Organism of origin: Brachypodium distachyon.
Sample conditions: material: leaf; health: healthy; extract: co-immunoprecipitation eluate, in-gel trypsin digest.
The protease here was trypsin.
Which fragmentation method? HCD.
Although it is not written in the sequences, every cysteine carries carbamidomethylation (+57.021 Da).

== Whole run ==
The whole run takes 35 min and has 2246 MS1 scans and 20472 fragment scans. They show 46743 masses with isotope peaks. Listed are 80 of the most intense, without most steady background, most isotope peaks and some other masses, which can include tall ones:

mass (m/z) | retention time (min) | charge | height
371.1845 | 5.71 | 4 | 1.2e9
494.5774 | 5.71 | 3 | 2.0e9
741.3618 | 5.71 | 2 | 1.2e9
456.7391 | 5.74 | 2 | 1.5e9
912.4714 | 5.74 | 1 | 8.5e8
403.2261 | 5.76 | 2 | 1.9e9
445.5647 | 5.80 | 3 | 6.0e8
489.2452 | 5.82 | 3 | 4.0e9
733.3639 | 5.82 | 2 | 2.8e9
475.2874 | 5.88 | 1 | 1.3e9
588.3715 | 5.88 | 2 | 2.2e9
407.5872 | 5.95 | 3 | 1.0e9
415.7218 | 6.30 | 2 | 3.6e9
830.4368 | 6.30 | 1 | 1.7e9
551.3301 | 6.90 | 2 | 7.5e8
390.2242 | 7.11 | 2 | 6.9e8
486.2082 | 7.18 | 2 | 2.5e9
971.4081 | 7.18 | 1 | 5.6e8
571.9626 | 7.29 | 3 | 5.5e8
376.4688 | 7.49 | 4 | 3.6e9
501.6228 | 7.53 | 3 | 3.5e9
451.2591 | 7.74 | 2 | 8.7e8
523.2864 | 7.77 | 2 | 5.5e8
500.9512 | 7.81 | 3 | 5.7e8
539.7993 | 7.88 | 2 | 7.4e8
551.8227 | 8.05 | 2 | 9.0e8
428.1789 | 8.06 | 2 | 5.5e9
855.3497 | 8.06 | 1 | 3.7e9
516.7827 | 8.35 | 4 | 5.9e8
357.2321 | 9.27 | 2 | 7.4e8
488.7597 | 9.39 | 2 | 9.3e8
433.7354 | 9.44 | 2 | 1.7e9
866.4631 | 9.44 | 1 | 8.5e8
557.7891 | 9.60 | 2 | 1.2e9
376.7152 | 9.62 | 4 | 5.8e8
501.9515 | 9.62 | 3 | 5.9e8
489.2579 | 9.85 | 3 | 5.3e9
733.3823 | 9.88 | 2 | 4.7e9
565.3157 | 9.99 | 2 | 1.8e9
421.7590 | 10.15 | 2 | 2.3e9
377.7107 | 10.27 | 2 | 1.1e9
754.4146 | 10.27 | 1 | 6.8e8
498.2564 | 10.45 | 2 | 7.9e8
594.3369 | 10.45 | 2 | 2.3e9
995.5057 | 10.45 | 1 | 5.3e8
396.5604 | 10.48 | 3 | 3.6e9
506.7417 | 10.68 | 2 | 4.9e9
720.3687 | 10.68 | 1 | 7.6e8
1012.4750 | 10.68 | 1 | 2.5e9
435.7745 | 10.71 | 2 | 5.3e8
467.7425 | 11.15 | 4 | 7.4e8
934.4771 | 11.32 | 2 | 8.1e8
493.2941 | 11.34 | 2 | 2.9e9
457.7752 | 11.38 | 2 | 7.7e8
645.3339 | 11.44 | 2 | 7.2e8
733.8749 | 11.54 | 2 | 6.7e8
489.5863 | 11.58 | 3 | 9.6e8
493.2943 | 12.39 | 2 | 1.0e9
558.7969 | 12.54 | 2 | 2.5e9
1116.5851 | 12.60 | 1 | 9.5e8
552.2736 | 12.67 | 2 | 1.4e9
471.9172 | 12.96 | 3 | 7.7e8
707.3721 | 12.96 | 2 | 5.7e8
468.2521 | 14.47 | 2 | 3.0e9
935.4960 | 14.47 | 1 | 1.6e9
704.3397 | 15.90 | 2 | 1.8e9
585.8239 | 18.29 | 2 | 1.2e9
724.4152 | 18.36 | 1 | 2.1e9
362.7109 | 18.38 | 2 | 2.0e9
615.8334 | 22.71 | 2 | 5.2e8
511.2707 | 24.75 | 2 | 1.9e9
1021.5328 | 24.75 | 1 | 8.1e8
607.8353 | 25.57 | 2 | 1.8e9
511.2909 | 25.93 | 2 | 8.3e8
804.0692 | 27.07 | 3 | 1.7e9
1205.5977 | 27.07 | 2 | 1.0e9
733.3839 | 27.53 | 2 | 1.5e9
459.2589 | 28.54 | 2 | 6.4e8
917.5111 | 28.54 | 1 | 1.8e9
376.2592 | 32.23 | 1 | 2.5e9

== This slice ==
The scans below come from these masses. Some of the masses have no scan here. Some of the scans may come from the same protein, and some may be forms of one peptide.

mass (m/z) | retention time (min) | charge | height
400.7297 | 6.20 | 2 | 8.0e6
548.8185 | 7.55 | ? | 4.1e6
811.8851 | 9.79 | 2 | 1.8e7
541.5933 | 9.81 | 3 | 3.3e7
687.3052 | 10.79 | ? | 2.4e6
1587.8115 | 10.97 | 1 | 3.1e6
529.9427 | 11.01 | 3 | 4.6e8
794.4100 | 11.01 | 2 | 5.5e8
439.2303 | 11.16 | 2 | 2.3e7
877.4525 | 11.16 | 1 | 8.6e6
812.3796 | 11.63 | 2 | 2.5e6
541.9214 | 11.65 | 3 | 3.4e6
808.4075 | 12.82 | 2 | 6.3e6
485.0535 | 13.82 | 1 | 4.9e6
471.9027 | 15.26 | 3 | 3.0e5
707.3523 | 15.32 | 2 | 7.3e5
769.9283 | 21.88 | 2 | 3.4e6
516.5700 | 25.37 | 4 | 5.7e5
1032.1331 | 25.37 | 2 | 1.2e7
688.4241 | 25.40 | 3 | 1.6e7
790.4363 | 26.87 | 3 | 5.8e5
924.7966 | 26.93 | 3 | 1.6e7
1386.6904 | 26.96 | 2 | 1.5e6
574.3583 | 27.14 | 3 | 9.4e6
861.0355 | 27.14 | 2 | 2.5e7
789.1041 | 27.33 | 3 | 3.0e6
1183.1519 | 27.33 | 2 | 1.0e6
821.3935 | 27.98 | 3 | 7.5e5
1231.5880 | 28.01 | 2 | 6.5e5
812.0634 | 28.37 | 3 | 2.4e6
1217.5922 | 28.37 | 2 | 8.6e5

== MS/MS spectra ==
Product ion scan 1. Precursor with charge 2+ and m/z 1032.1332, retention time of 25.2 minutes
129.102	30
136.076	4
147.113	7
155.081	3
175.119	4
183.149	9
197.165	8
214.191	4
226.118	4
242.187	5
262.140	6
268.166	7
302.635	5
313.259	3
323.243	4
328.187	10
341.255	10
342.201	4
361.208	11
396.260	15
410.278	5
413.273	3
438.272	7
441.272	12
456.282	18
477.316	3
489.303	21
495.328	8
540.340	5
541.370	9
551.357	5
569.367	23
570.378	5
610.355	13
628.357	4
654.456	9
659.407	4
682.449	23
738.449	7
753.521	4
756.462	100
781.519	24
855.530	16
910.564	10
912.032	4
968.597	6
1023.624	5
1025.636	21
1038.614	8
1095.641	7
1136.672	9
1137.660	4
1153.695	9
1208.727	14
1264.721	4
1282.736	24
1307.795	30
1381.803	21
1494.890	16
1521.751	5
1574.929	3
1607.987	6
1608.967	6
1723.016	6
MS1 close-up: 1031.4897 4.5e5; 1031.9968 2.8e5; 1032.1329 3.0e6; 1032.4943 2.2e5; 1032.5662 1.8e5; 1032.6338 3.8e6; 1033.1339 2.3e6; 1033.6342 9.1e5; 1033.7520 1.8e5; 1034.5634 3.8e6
Ions assigned:
129.102 y1-H2O
147.113 y1
155.081 internal-PG
214.191 a2
242.187 b2
262.140 y2
268.166 internal-PGI
313.259 a3
323.243 b3-H2O
328.187 internal-IVD
341.255 b3
342.201 internal-DIL
361.208 y3
396.260 internal-PGIK
438.272 b4-H2O
441.272 internal-IVDI
456.282 b4
489.303 y4
495.328 internal-PGIKV
541.370 a5
551.357 b5-H2O
569.367 b5
610.355 internal-PGIKVD
654.456 a6
659.407 y6
682.449 b6
738.449 y7-H2O
753.521 a7
756.462 y7
781.519 b7
855.530 y8
910.564 b8
1023.624 prec-NH3^2
1025.636 y10
1038.614 b9
1095.641 b10
1136.672 y11-NH3
1153.695 y11
1208.727 b11
1264.721 y12-H2O
1282.736 y12
1307.795 b12
1381.803 y13
1494.890 y14
1607.987 y15
1723.016 y16
First choice: KIVDILVEQGIVPGIKVDK [high]
Source protein: Fructose-bisphosphate aldolase (LOC100836194, I1IN47)

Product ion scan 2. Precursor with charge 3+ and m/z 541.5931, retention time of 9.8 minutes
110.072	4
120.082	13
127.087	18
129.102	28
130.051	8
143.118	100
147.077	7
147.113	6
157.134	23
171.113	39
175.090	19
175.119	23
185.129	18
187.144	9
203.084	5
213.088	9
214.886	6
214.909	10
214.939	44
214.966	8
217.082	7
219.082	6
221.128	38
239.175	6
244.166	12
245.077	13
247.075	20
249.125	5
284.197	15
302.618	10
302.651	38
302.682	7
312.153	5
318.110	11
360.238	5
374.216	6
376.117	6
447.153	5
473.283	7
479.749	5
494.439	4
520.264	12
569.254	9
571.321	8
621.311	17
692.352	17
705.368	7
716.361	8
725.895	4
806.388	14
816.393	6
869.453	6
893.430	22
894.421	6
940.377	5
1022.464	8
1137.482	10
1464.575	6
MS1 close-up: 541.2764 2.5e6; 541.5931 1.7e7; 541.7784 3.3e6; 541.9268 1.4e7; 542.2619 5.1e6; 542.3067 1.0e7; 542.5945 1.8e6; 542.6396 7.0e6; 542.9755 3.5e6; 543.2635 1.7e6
Ions assigned:
143.118 a2
157.134 internal-LA-CO
171.113 b2
175.090 internal-AM-CO
175.119 y1
185.129 internal-LA
203.084 internal-AM
217.082 internal-ES
245.077 internal-DE
247.075 internal-MD
284.197 b3
302.651 y5-NH3^2
318.110 internal-AMD
360.238 y3
376.117 internal-MDE
447.153 internal-AMDE
520.264 y4
569.254 y10^2
621.311 y5
692.352 y6
806.388 y7
893.430 y8
1022.464 y9
1137.482 y10
First choice: GILAMDESNATCGKR [high]
Source protein: Fructose-bisphosphate aldolase (LOC100836194, I1IN47)

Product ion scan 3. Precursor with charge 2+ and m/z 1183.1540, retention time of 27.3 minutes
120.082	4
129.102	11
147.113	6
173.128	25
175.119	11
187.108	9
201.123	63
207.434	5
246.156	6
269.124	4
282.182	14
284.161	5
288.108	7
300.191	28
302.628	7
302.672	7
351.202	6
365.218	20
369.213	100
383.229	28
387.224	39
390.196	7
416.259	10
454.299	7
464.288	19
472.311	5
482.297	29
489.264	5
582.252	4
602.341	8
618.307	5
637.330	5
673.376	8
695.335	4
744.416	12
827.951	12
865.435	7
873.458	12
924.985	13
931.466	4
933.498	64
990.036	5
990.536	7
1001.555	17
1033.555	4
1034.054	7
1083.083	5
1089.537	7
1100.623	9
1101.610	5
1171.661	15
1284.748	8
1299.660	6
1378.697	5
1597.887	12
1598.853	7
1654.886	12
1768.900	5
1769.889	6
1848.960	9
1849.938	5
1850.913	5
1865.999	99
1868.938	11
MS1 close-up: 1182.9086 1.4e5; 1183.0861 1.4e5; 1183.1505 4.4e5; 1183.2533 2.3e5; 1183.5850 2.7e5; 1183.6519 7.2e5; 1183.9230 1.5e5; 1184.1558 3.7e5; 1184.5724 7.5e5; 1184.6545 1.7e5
Ions assigned:
173.128 a2
175.119 y1
187.108 internal-VS
201.123 b2
246.156 y2
269.124 internal-PNG
282.182 b3-H2O
300.191 b3
369.213 b4-H2O
387.224 b4
416.259 y4
482.297 b5-H2O
582.252 internal-PNGPSE
602.341 y5
673.376 y6
744.416 y7
827.951 y16^2
873.458 y8
924.985 y18-NH3^2
933.498 y18^2
990.036 y19^2
990.536 y19^2 iso1
1001.555 y9
1033.555 y20^2
1034.054 y20^2 iso1
1083.083 y21^2
1100.623 y10
1171.661 y11
1284.748 y12
1597.887 y15
1654.886 y16
1848.960 y18-NH3
1865.999 y18
First choice: TVVSIPNGPSELAVKEAAWGLAR [high]
Source protein: Fructose-bisphosphate aldolase (LOC100836194, I1IN47)

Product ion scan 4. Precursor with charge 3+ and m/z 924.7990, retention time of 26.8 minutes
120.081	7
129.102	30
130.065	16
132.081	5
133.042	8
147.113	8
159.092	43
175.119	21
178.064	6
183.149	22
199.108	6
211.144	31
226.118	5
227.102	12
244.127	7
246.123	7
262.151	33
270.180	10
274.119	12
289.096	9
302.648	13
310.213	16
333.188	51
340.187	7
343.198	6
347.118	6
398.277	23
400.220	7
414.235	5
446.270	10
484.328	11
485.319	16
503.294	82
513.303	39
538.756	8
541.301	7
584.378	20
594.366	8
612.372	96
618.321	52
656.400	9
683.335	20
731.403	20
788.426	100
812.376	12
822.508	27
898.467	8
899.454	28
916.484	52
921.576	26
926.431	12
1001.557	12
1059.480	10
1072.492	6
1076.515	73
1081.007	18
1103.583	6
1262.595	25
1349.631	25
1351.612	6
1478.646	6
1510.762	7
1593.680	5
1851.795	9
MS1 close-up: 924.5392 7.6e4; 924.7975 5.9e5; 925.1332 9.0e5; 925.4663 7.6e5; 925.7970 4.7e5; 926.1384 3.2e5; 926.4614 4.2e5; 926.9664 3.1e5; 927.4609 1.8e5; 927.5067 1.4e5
Ions assigned:
133.042 immonium C(cam)
159.092 immonium W
175.119 y1
183.149 internal-PL-CO
211.144 internal-PL
244.127 internal-DK
246.123 internal-SW-CO
262.151 y2
270.180 internal-GLV
274.119 internal-SW
289.096 internal-CQ
310.213 internal-LVP
333.188 y3
343.198 b3
347.118 internal-WC
398.277 internal-KGLV
400.220 b4
414.235 internal-DKGL
446.270 y4
503.294 y5
513.303 b5
538.756 y10^2
584.378 a6
594.366 b6-H2O
612.372 b6
618.321 y6
731.403 y7
788.426 y8
822.508 b8
898.467 y9-H2O
899.454 y9-NH3
916.484 y9
921.576 b9
1059.480 y10-NH3
1072.492 y20-NH3^2
1076.515 y10
1081.007 y20^2
1262.595 y11
1349.631 y12
1510.762 b15
1851.795 y17
First choice: VDKGLVPLVGSNDESWCQGLDGLASR [high]
Source protein: Fructose-bisphosphate aldolase (LOC100836194, I1IN47)

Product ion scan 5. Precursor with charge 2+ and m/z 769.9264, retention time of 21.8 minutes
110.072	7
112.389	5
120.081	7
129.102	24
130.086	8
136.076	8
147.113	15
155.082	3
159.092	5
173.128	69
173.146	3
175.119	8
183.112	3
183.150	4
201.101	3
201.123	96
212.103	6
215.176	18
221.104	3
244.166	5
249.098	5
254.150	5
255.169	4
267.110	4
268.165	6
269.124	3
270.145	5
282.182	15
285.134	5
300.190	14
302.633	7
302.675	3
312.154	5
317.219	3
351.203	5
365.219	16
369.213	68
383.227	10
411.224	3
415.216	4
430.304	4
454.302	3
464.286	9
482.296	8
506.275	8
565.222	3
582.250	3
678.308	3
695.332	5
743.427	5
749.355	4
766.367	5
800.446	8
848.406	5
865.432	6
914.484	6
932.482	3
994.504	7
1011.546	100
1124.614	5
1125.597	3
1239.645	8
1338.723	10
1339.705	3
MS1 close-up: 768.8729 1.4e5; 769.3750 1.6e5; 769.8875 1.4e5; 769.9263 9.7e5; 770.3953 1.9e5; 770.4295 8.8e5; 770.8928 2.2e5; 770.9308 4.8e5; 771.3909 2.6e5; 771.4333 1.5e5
Ions assigned:
129.102 y1-H2O
130.086 y1-NH3
147.113 y1
155.082 internal-GP
173.128 a2
183.112 b2-H2O
201.123 b2
212.103 internal-PN
269.124 internal-PNG
282.182 b3-H2O
300.190 b3
317.219 y3
415.216 b4
430.304 y4
506.275 y10^2
582.250 internal-PNGPSE
743.427 y7
800.446 y8
914.484 y9
994.504 y10-NH3
1011.546 y10
1124.614 y11
1239.645 y12
1338.723 y13
First choice: TVVS[Formyl]IPNGPSELAVK [fairly high]
Source protein: Fructose-bisphosphate aldolase (LOC100836194, I1IN47)

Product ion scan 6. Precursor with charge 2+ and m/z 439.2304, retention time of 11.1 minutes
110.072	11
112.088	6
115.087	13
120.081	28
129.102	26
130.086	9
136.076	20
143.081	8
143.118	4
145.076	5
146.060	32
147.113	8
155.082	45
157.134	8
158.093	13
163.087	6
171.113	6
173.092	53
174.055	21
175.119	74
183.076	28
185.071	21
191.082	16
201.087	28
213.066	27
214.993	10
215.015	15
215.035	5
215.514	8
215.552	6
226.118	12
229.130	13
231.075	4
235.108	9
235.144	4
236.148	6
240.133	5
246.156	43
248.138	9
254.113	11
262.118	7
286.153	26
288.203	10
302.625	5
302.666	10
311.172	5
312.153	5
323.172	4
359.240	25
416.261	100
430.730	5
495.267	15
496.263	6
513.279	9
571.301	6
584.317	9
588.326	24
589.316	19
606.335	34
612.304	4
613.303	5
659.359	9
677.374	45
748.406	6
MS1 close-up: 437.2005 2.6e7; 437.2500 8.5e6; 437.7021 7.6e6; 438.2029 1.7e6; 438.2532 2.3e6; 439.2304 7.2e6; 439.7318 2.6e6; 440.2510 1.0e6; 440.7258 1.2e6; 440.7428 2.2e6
Against scan 3, the neutral mass is about 1487.85 Da lighter. Shared peaks include that scan's y1, y2 and y4.
Ions assigned:
112.088 immonium R-NH3
115.087 internal-AA-CO
143.081 internal-AA
143.118 internal-GL-CO
158.093 y1-NH3
171.113 internal-GL
173.092 a2
175.119 y1
183.076 b2-H2O
201.087 b2
229.130 y2-NH3
246.156 y2
254.113 b3-H2O
262.118 internal-AW[Trp->Kynurenin]
359.240 y3
416.261 y4
606.335 y5
677.374 y6
748.406 y7
First choice: EAAW[Trp->Kynurenin]GLAR [fairly high]
Source protein: Fructose-bisphosphate aldolase (LOC100836194, I1IN47)

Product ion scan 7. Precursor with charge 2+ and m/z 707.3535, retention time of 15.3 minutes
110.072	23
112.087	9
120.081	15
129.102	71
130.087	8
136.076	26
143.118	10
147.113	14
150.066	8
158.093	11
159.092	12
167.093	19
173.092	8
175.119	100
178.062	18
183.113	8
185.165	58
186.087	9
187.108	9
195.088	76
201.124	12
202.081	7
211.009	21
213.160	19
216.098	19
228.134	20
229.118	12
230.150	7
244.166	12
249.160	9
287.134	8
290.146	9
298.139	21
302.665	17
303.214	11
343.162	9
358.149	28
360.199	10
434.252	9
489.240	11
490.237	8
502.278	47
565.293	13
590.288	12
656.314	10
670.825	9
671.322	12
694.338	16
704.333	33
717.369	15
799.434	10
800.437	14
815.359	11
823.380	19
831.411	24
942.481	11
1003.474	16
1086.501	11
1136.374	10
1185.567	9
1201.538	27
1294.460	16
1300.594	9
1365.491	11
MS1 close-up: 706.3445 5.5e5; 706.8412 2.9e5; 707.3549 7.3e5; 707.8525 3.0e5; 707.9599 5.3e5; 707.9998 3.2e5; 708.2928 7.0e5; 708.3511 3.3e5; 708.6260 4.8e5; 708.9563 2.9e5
Ions assigned:
112.087 immonium R-NH3
158.093 y1-NH3
175.119 y1
201.124 a2
229.118 b2
298.139 b3
360.199 y3
489.240 y4
590.288 y5
704.333 y6
815.359 y7-H2O
1003.474 y9
1185.567 y11
1300.594 y12
First choice: LDS[Dehydrated]IGLENTEANR [fairly high]
Source protein: Fructose-bisphosphate aldolase (LOC100836194, I1IN47)

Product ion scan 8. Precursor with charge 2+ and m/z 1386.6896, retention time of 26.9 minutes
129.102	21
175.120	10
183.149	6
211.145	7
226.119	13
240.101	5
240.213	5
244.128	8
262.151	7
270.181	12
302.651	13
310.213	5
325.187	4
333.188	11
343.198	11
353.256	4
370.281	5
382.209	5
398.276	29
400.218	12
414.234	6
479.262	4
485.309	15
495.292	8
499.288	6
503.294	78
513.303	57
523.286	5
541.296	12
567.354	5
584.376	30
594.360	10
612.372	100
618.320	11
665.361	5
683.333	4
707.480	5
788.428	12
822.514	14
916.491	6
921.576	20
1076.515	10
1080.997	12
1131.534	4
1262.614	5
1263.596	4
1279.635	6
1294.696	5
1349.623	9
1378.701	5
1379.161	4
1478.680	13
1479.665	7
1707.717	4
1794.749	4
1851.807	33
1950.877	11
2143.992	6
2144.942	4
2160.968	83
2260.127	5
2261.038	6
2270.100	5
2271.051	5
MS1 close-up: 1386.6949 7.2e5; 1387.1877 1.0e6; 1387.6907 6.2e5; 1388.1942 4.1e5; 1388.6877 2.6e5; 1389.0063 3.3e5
The same neutral mass as scan 4, at another charge and at about the same time. Recurring here: that scan's y6, y8, y9, y10, y11, y12, y17 and y20^2.
Ions assigned:
175.120 y1
183.149 internal-PL-CO
211.145 internal-PL
244.128 internal-DK
262.151 y2
270.181 internal-GLV
310.213 internal-LVP
325.187 b3-H2O
333.188 y3
343.198 b3
382.209 b4-H2O
398.276 internal-KGLV
400.218 b4
414.234 internal-DKGL
485.309 a5
495.292 b5-H2O
503.294 y5
513.303 b5
584.376 a6
594.360 b6-H2O
612.372 b6
618.320 y6
788.428 y8
822.514 b8
916.491 y9
921.576 b9
1076.515 y10
1080.997 y20^2
1262.614 y11
1279.635 y24^2
1294.696 b13
1349.623 y12
1478.680 y13
1707.717 y15
1794.749 y16
1851.807 y17
1950.877 y18
2143.992 y20-NH3
2160.968 y20
2270.100 b21
First choice: VDKGLVPLVGSNDESWCQGLDGLASR [high]
Source protein: Fructose-bisphosphate aldolase (LOC100836194, I1IN47)

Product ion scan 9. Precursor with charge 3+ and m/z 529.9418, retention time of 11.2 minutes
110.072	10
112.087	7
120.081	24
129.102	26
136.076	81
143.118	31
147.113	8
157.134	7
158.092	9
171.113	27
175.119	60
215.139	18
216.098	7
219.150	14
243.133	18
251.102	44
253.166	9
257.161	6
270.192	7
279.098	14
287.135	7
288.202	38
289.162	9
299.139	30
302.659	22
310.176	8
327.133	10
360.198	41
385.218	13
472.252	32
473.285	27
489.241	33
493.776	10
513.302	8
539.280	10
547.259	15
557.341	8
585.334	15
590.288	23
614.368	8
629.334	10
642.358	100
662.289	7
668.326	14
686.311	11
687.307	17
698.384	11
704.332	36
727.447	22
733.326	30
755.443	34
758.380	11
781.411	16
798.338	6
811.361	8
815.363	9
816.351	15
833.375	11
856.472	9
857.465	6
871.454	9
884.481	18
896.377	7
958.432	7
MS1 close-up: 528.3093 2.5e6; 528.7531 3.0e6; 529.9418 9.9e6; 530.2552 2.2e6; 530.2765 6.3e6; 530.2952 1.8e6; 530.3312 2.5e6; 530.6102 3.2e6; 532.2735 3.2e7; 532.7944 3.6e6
Against scan 7, the neutral mass is about 174.11 Da heavier. Shared peaks include that scan's y1, y3, y4, y5 and y6. Shifted by that mass: scan 7's b3 to 472.252 (b4 here).
Ions assigned:
112.087 immonium R-NH3
143.118 internal-IG-CO
158.092 y1-NH3
171.113 internal-IG
175.119 y1
215.139 internal-LE-CO
216.098 internal-NT
243.133 internal-LE
253.166 b2-NH3
270.192 b2
287.135 y5-NH3^2
289.162 y2
360.198 y3
385.218 b3
472.252 b4
489.241 y4
557.341 a5
585.334 b5
590.288 y5
642.358 b6
687.307 y6-NH3
704.332 y6
727.447 a7
755.443 b7
815.363 y7-H2O
816.351 y7-NH3
833.375 y7
884.481 b8
First choice: RLDSIGLENTEANR [high]
Source protein: Fructose-bisphosphate aldolase (LOC100836194, I1IN47)

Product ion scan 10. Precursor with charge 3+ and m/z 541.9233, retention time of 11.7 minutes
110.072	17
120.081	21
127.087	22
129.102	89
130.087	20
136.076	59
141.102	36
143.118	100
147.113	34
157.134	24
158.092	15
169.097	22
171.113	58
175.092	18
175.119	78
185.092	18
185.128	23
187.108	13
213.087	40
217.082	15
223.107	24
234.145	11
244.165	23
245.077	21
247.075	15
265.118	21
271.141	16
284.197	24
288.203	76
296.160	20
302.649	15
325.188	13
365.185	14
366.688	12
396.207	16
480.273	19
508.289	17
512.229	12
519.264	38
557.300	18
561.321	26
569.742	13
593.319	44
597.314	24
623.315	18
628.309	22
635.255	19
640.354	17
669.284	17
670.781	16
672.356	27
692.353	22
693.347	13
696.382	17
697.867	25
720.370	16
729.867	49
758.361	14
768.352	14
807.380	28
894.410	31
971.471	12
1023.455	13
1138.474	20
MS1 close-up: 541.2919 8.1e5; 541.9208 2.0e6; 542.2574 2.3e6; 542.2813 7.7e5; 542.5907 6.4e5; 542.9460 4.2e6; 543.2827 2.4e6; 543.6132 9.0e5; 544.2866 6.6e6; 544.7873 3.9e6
Compared with scan 2, this peptide measures about 0.99 Da heavier. Recurring here: scan 2's b2, b3, y1 and y6. Moved by the same mass, divided by the ion's charge: scan 2's y7 to 807.380, y8 to 894.410, y9 to 1023.455, y10 to 1138.474, y10^2 to 569.742.
Ions assigned:
143.118 a2
158.092 y1-NH3
171.113 b2
175.119 y1
284.197 b3
302.649 y5-NH3^2
512.229 y9^2
569.742 y10^2
635.255 y11^2
670.781 y12^2
692.353 y6
807.380 y7
894.410 y8
1023.455 y9
1138.474 y10
First choice: GILAMDESN[Deamidated]ATCGKR [high]
Source protein: Fructose-bisphosphate aldolase (LOC100836194, I1IN47)

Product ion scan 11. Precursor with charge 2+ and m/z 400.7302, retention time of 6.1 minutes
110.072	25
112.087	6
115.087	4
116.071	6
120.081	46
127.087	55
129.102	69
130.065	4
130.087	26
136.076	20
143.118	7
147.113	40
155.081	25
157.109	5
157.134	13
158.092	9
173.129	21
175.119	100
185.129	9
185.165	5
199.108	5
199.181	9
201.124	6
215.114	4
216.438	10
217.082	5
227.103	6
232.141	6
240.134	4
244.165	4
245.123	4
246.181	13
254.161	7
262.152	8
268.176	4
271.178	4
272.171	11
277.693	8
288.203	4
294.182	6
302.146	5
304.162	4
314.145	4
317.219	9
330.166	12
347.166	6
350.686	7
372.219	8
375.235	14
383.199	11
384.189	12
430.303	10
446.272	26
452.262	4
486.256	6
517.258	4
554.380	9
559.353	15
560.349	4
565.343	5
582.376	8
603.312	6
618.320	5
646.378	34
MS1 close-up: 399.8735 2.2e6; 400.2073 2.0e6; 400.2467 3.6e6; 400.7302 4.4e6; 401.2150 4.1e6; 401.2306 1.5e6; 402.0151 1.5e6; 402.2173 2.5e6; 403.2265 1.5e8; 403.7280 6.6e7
Compared with scan 5, this peptide measures about 738.39 Da lighter. The peaks in common include scan 5's y1, y3 and y4.
Ions assigned:
127.087 a2
129.102 y1-H2O
130.087 y1-NH3
147.113 y1
155.081 b2
246.181 y2
317.219 y3
330.166 internal-SEL
372.219 y7^2
430.303 y4
646.378 y6
First choice: GPSELAVK [high]
Source protein: Fructose-bisphosphate aldolase (LOC100836194, I1IN47)

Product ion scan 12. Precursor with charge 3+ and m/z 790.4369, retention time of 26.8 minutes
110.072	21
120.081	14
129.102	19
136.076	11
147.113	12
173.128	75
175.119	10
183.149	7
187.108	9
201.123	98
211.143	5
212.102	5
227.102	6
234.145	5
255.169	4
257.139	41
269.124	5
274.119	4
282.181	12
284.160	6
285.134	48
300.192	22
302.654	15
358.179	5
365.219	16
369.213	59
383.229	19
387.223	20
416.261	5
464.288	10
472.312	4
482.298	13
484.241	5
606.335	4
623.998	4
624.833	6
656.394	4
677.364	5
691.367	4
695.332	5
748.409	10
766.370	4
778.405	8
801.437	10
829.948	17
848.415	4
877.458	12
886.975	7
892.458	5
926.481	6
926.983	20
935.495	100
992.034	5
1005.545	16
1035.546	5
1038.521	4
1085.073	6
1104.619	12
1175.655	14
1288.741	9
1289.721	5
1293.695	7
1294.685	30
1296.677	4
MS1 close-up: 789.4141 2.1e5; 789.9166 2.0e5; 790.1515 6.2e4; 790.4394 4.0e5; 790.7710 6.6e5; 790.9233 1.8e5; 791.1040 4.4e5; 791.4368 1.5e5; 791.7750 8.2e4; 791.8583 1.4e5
Against scan 3, this peptide measures about 4.00 Da heavier. Recurring here: scan 3's b2, b3, b4, y1 and y4. Moved by the same mass: scan 3's y5 to 606.335, y6 to 677.364, y7 to 748.409, y8 to 877.458, y9 to 1005.545.
Ions assigned:
173.128 a2
175.119 y1
183.149 internal-IP-CO
187.108 internal-VS
201.123 b2
211.143 internal-IP
212.102 internal-PN
269.124 internal-PNG
282.181 b3-H2O
300.192 b3
369.213 b4-H2O
387.223 b4
416.261 y4
482.298 b5-H2O
606.335 y5
677.364 y6
748.409 y7
801.437 y15^2
829.948 y16^2
877.458 y8
886.975 y17^2
926.481 y18-H2O^2
926.983 y18-NH3^2
935.495 y18^2
992.034 y19^2
1005.545 y9
1035.546 y20^2
1104.619 y10
1175.655 y11
1288.741 y12
First choice: TVVSIPNGPSELAVKEAAW[Trp->Kynurenin]GLAR [fairly high]
Source protein: Fructose-bisphosphate aldolase (LOC100836194, I1IN47)

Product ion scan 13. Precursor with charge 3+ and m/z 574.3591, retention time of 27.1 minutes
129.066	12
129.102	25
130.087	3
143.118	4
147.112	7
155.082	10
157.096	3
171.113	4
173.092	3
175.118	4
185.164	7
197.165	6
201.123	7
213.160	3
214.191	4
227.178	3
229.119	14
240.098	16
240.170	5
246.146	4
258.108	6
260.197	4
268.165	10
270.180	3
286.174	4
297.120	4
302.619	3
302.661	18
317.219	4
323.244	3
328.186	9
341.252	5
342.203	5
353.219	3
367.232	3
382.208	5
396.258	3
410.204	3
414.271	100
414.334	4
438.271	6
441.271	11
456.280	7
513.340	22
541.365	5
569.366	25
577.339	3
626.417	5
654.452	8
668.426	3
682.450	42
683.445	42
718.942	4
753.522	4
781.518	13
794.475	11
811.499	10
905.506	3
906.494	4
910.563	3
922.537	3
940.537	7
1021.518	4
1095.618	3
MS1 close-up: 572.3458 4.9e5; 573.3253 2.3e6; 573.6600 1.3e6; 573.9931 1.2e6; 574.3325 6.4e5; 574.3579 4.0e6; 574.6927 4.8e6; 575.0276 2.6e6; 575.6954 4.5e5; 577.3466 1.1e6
Relative to scan 1, this peptide measures about 342.20 Da lighter. Recurring here: that scan's b3, b4, b5, b6, b7, b8 and y1. Moved by the same mass: scan 1's y6 to 317.219 (y3 here), y7 to 414.271 (y4 here), y8 to 513.340 (y5 here), y10 to 683.445 (y7 here), y11 to 811.499 (y8 here).
Ions assigned:
129.102 y1-H2O
130.087 y1-NH3
143.118 internal-GI-CO
147.112 y1
155.082 internal-PG
171.113 internal-GI
185.164 internal-IV-CO
201.123 internal-DI-CO
213.160 internal-IV
214.191 a2
229.119 internal-DI
240.098 internal-EQ-H2O
258.108 internal-EQ
260.197 y2
268.165 internal-PGI
270.180 internal-GIV
317.219 y3
323.244 b3-H2O
328.186 internal-IVD
341.252 b3
342.203 internal-DIL
367.232 internal-GIVP
396.258 y4-H2O
414.271 y4
438.271 b4-H2O
441.271 internal-IVDI
456.280 b4
513.340 y5
569.366 b5
626.417 y6
654.452 a6
682.450 b6
683.445 y7
753.522 a7
781.518 b7
794.475 y8-NH3
811.499 y8
910.563 b8
922.537 y9-H2O
940.537 y9
First choice: KIVDILVEQGIVPGIK [high]
Source protein: Fructose-bisphosphate aldolase (LOC100836194, I1IN47)

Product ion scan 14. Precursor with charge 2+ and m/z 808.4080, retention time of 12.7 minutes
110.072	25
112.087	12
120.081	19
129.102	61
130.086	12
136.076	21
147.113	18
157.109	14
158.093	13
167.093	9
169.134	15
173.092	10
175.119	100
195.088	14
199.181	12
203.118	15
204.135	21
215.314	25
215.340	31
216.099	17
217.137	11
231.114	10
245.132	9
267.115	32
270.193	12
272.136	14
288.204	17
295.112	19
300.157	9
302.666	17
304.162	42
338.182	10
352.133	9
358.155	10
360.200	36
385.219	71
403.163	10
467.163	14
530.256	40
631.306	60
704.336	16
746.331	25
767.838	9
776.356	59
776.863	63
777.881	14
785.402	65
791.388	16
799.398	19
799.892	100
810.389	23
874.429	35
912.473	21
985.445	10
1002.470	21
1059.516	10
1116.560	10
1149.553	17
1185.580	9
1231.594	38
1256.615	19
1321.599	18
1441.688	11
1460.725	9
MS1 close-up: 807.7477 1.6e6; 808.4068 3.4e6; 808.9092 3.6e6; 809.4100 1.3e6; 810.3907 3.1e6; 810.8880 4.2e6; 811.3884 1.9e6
Ions assigned:
112.087 immonium R-NH3
157.109 y1-H2O
158.093 y1-NH3
175.119 y1
270.193 b2
272.136 y2-NH3
300.157 internal-GLE
360.200 y3
385.219 b3
704.336 y6
799.398 prec-H2O^2
799.892 prec-NH3^2
912.473 b8
1116.560 y10
1231.594 y11
1256.615 b11
1441.688 b13
First choice: RLDS[Formyl]IGLENTEANR [low]
Source protein: Fructose-bisphosphate aldolase (LOC100836194, I1IN47), if the peptide is right

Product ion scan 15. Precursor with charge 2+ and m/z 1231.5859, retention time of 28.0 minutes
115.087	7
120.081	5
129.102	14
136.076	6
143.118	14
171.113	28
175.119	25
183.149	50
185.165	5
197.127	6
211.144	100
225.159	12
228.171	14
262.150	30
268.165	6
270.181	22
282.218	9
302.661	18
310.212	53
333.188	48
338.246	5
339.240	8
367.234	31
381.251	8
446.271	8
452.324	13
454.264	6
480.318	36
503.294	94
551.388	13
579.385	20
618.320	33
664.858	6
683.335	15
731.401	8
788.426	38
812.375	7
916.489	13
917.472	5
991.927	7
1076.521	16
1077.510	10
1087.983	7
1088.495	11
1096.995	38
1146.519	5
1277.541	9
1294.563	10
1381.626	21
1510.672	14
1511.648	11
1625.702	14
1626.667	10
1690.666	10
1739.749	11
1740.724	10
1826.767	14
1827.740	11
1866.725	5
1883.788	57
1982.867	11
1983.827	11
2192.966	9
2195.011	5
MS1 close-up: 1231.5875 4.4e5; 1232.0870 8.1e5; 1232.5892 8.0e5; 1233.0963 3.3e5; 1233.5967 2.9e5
Compared with scan 8, the neutral mass is about 310.21 Da lighter. Recurring here: that scan's y1, y2, y3, y5, y6, y8, y9 and y10.
Ions assigned:
143.118 a2
171.113 b2
175.119 y1
183.149 internal-PL-CO
197.127 internal-VP
211.144 internal-PL
262.150 y2
270.181 b3
310.212 internal-LVP
333.188 y3
339.240 a4
367.234 b4
446.271 y4
452.324 a5
454.264 internal-PLVGS
480.318 b5
503.294 y5
551.388 a6
579.385 b6
618.320 y6
731.401 y7
788.426 y8
916.489 y9
991.927 y18^2
1076.521 y10
1087.983 y20-H2O^2
1088.495 y20-NH3^2
1096.995 y20^2
1146.519 y21^2
1277.541 y11-NH3
1381.626 y12
1510.672 y13
1625.702 y14
1739.749 y15
1826.767 y16
1883.788 y17
1982.867 y18
2192.966 y20
First choice: GLVPLVGSNDESW[Dioxidation]CQGLDGLASR [fairly high]
Source protein: Fructose-bisphosphate aldolase (LOC100836194, I1IN47)

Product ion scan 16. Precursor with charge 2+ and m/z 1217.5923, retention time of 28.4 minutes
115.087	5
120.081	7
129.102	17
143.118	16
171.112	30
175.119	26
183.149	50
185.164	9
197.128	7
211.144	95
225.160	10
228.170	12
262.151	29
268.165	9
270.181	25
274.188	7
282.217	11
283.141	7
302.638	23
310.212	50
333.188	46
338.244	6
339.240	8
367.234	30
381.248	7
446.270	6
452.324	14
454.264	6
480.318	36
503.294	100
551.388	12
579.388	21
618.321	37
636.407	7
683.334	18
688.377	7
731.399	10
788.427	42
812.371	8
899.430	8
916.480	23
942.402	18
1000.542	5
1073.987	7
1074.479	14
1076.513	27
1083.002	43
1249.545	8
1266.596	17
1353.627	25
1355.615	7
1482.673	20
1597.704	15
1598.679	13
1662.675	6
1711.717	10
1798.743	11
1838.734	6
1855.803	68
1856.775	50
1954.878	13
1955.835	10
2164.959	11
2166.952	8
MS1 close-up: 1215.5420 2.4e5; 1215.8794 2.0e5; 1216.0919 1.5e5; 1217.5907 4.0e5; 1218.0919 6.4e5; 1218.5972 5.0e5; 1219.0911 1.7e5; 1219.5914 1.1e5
Relative to scan 15, the neutral mass is about 27.99 Da lighter. The peaks in common include that scan's y3, y4, y5, y6, y7, y8, y9 and y10. Moved by the same mass: scan 15's y12 to 1353.627, y13 to 1482.673, y14 to 1597.704, y16 to 1798.743, y17 to 1855.803.
Ions assigned:
143.118 a2
171.112 b2
175.119 y1
183.149 internal-PL-CO
197.128 internal-VP
211.144 internal-PL
262.151 y2
270.181 b3
310.212 internal-LVP
333.188 y3
339.240 a4
367.234 b4
446.270 y4
452.324 a5
454.264 internal-PLVGS
480.318 b5
503.294 y5
551.388 a6
579.388 b6
618.321 y6
636.407 b7
731.399 y7
788.427 y8
916.480 y9
1073.987 y20-H2O^2
1074.479 y20-NH3^2
1076.513 y10
1083.002 y20^2
1249.545 y11-NH3
1266.596 y11
1353.627 y12
1482.673 y13
1597.704 y14
1711.717 y15
1798.743 y16
1838.734 y17-NH3
1855.803 y17
1954.878 y18
First choice: GLVPLVGSNDESW[Trp->Kynurenin]CQGLDGLASR [fairly high]
Source protein: Fructose-bisphosphate aldolase (LOC100836194, I1IN47)

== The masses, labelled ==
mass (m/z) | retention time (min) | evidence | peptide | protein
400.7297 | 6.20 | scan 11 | GPSELAVK | Fructose-bisphosphate aldolase (I1IN47)
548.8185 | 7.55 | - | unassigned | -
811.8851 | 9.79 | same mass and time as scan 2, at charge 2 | GILAMDESNATCGKR | Fructose-bisphosphate aldolase (I1IN47)
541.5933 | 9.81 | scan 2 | GILAMDESNATCGKR | Fructose-bisphosphate aldolase (I1IN47)
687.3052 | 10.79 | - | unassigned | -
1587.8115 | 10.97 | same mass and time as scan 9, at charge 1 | RLDSIGLENTEANR | Fructose-bisphosphate aldolase (I1IN47)
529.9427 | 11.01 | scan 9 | RLDSIGLENTEANR | Fructose-bisphosphate aldolase (I1IN47)
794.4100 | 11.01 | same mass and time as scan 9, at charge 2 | RLDSIGLENTEANR | Fructose-bisphosphate aldolase (I1IN47)
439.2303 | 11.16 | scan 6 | EAAW[Trp->Kynurenin]GLAR | Fructose-bisphosphate aldolase (I1IN47)
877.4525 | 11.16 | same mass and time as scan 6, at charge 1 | EAAW[Trp->Kynurenin]GLAR | Fructose-bisphosphate aldolase (I1IN47)
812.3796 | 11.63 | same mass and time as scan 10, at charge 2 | GILAMDESN[Deamidated]ATCGKR | Fructose-bisphosphate aldolase (I1IN47)
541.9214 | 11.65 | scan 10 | GILAMDESN[Deamidated]ATCGKR | Fructose-bisphosphate aldolase (I1IN47)
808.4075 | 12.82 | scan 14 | RLDS[Formyl]IGLENTEANR (only a guess) | Fructose-bisphosphate aldolase (I1IN47), if the peptide is right
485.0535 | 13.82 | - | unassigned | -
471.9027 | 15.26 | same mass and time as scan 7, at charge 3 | LDS[Dehydrated]IGLENTEANR | Fructose-bisphosphate aldolase (I1IN47)
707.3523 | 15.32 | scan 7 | LDS[Dehydrated]IGLENTEANR | Fructose-bisphosphate aldolase (I1IN47)
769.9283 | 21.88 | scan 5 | TVVS[Formyl]IPNGPSELAVK | Fructose-bisphosphate aldolase (I1IN47)
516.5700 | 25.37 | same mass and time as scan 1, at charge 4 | KIVDILVEQGIVPGIKVDK | Fructose-bisphosphate aldolase (I1IN47)
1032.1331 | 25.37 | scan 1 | KIVDILVEQGIVPGIKVDK | Fructose-bisphosphate aldolase (I1IN47)
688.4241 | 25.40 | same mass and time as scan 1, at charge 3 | KIVDILVEQGIVPGIKVDK | Fructose-bisphosphate aldolase (I1IN47)
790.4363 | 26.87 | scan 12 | TVVSIPNGPSELAVKEAAW[Trp->Kynurenin]GLAR | Fructose-bisphosphate aldolase (I1IN47)
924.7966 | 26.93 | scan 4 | VDKGLVPLVGSNDESWCQGLDGLASR | Fructose-bisphosphate aldolase (I1IN47)
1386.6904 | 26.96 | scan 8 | VDKGLVPLVGSNDESWCQGLDGLASR | Fructose-bisphosphate aldolase (I1IN47)
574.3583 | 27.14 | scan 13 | KIVDILVEQGIVPGIK | Fructose-bisphosphate aldolase (I1IN47)
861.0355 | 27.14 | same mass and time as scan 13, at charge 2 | KIVDILVEQGIVPGIK | Fructose-bisphosphate aldolase (I1IN47)
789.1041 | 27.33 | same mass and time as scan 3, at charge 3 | TVVSIPNGPSELAVKEAAWGLAR | Fructose-bisphosphate aldolase (I1IN47)
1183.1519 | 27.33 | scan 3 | TVVSIPNGPSELAVKEAAWGLAR | Fructose-bisphosphate aldolase (I1IN47)
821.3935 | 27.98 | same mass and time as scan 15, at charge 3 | GLVPLVGSNDESW[Dioxidation]CQGLDGLASR | Fructose-bisphosphate aldolase (I1IN47)
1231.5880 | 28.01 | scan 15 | GLVPLVGSNDESW[Dioxidation]CQGLDGLASR | Fructose-bisphosphate aldolase (I1IN47)
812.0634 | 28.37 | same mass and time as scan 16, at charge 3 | GLVPLVGSNDESW[Trp->Kynurenin]CQGLDGLASR | Fructose-bisphosphate aldolase (I1IN47)
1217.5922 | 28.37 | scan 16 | GLVPLVGSNDESW[Trp->Kynurenin]CQGLDGLASR | Fructose-bisphosphate aldolase (I1IN47)

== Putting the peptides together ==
- Scans 1, 2, 3, 4, 5, 6, 7, 8, 9, 10, 11, 12, 13, 15 and 16: 11 peptides of Fructose-bisphosphate aldolase (LOC100836194, I1IN47). These scans cover residues 58-85, 121-162 and 178-200 of its 388 residues. Scan 14 may belong here too.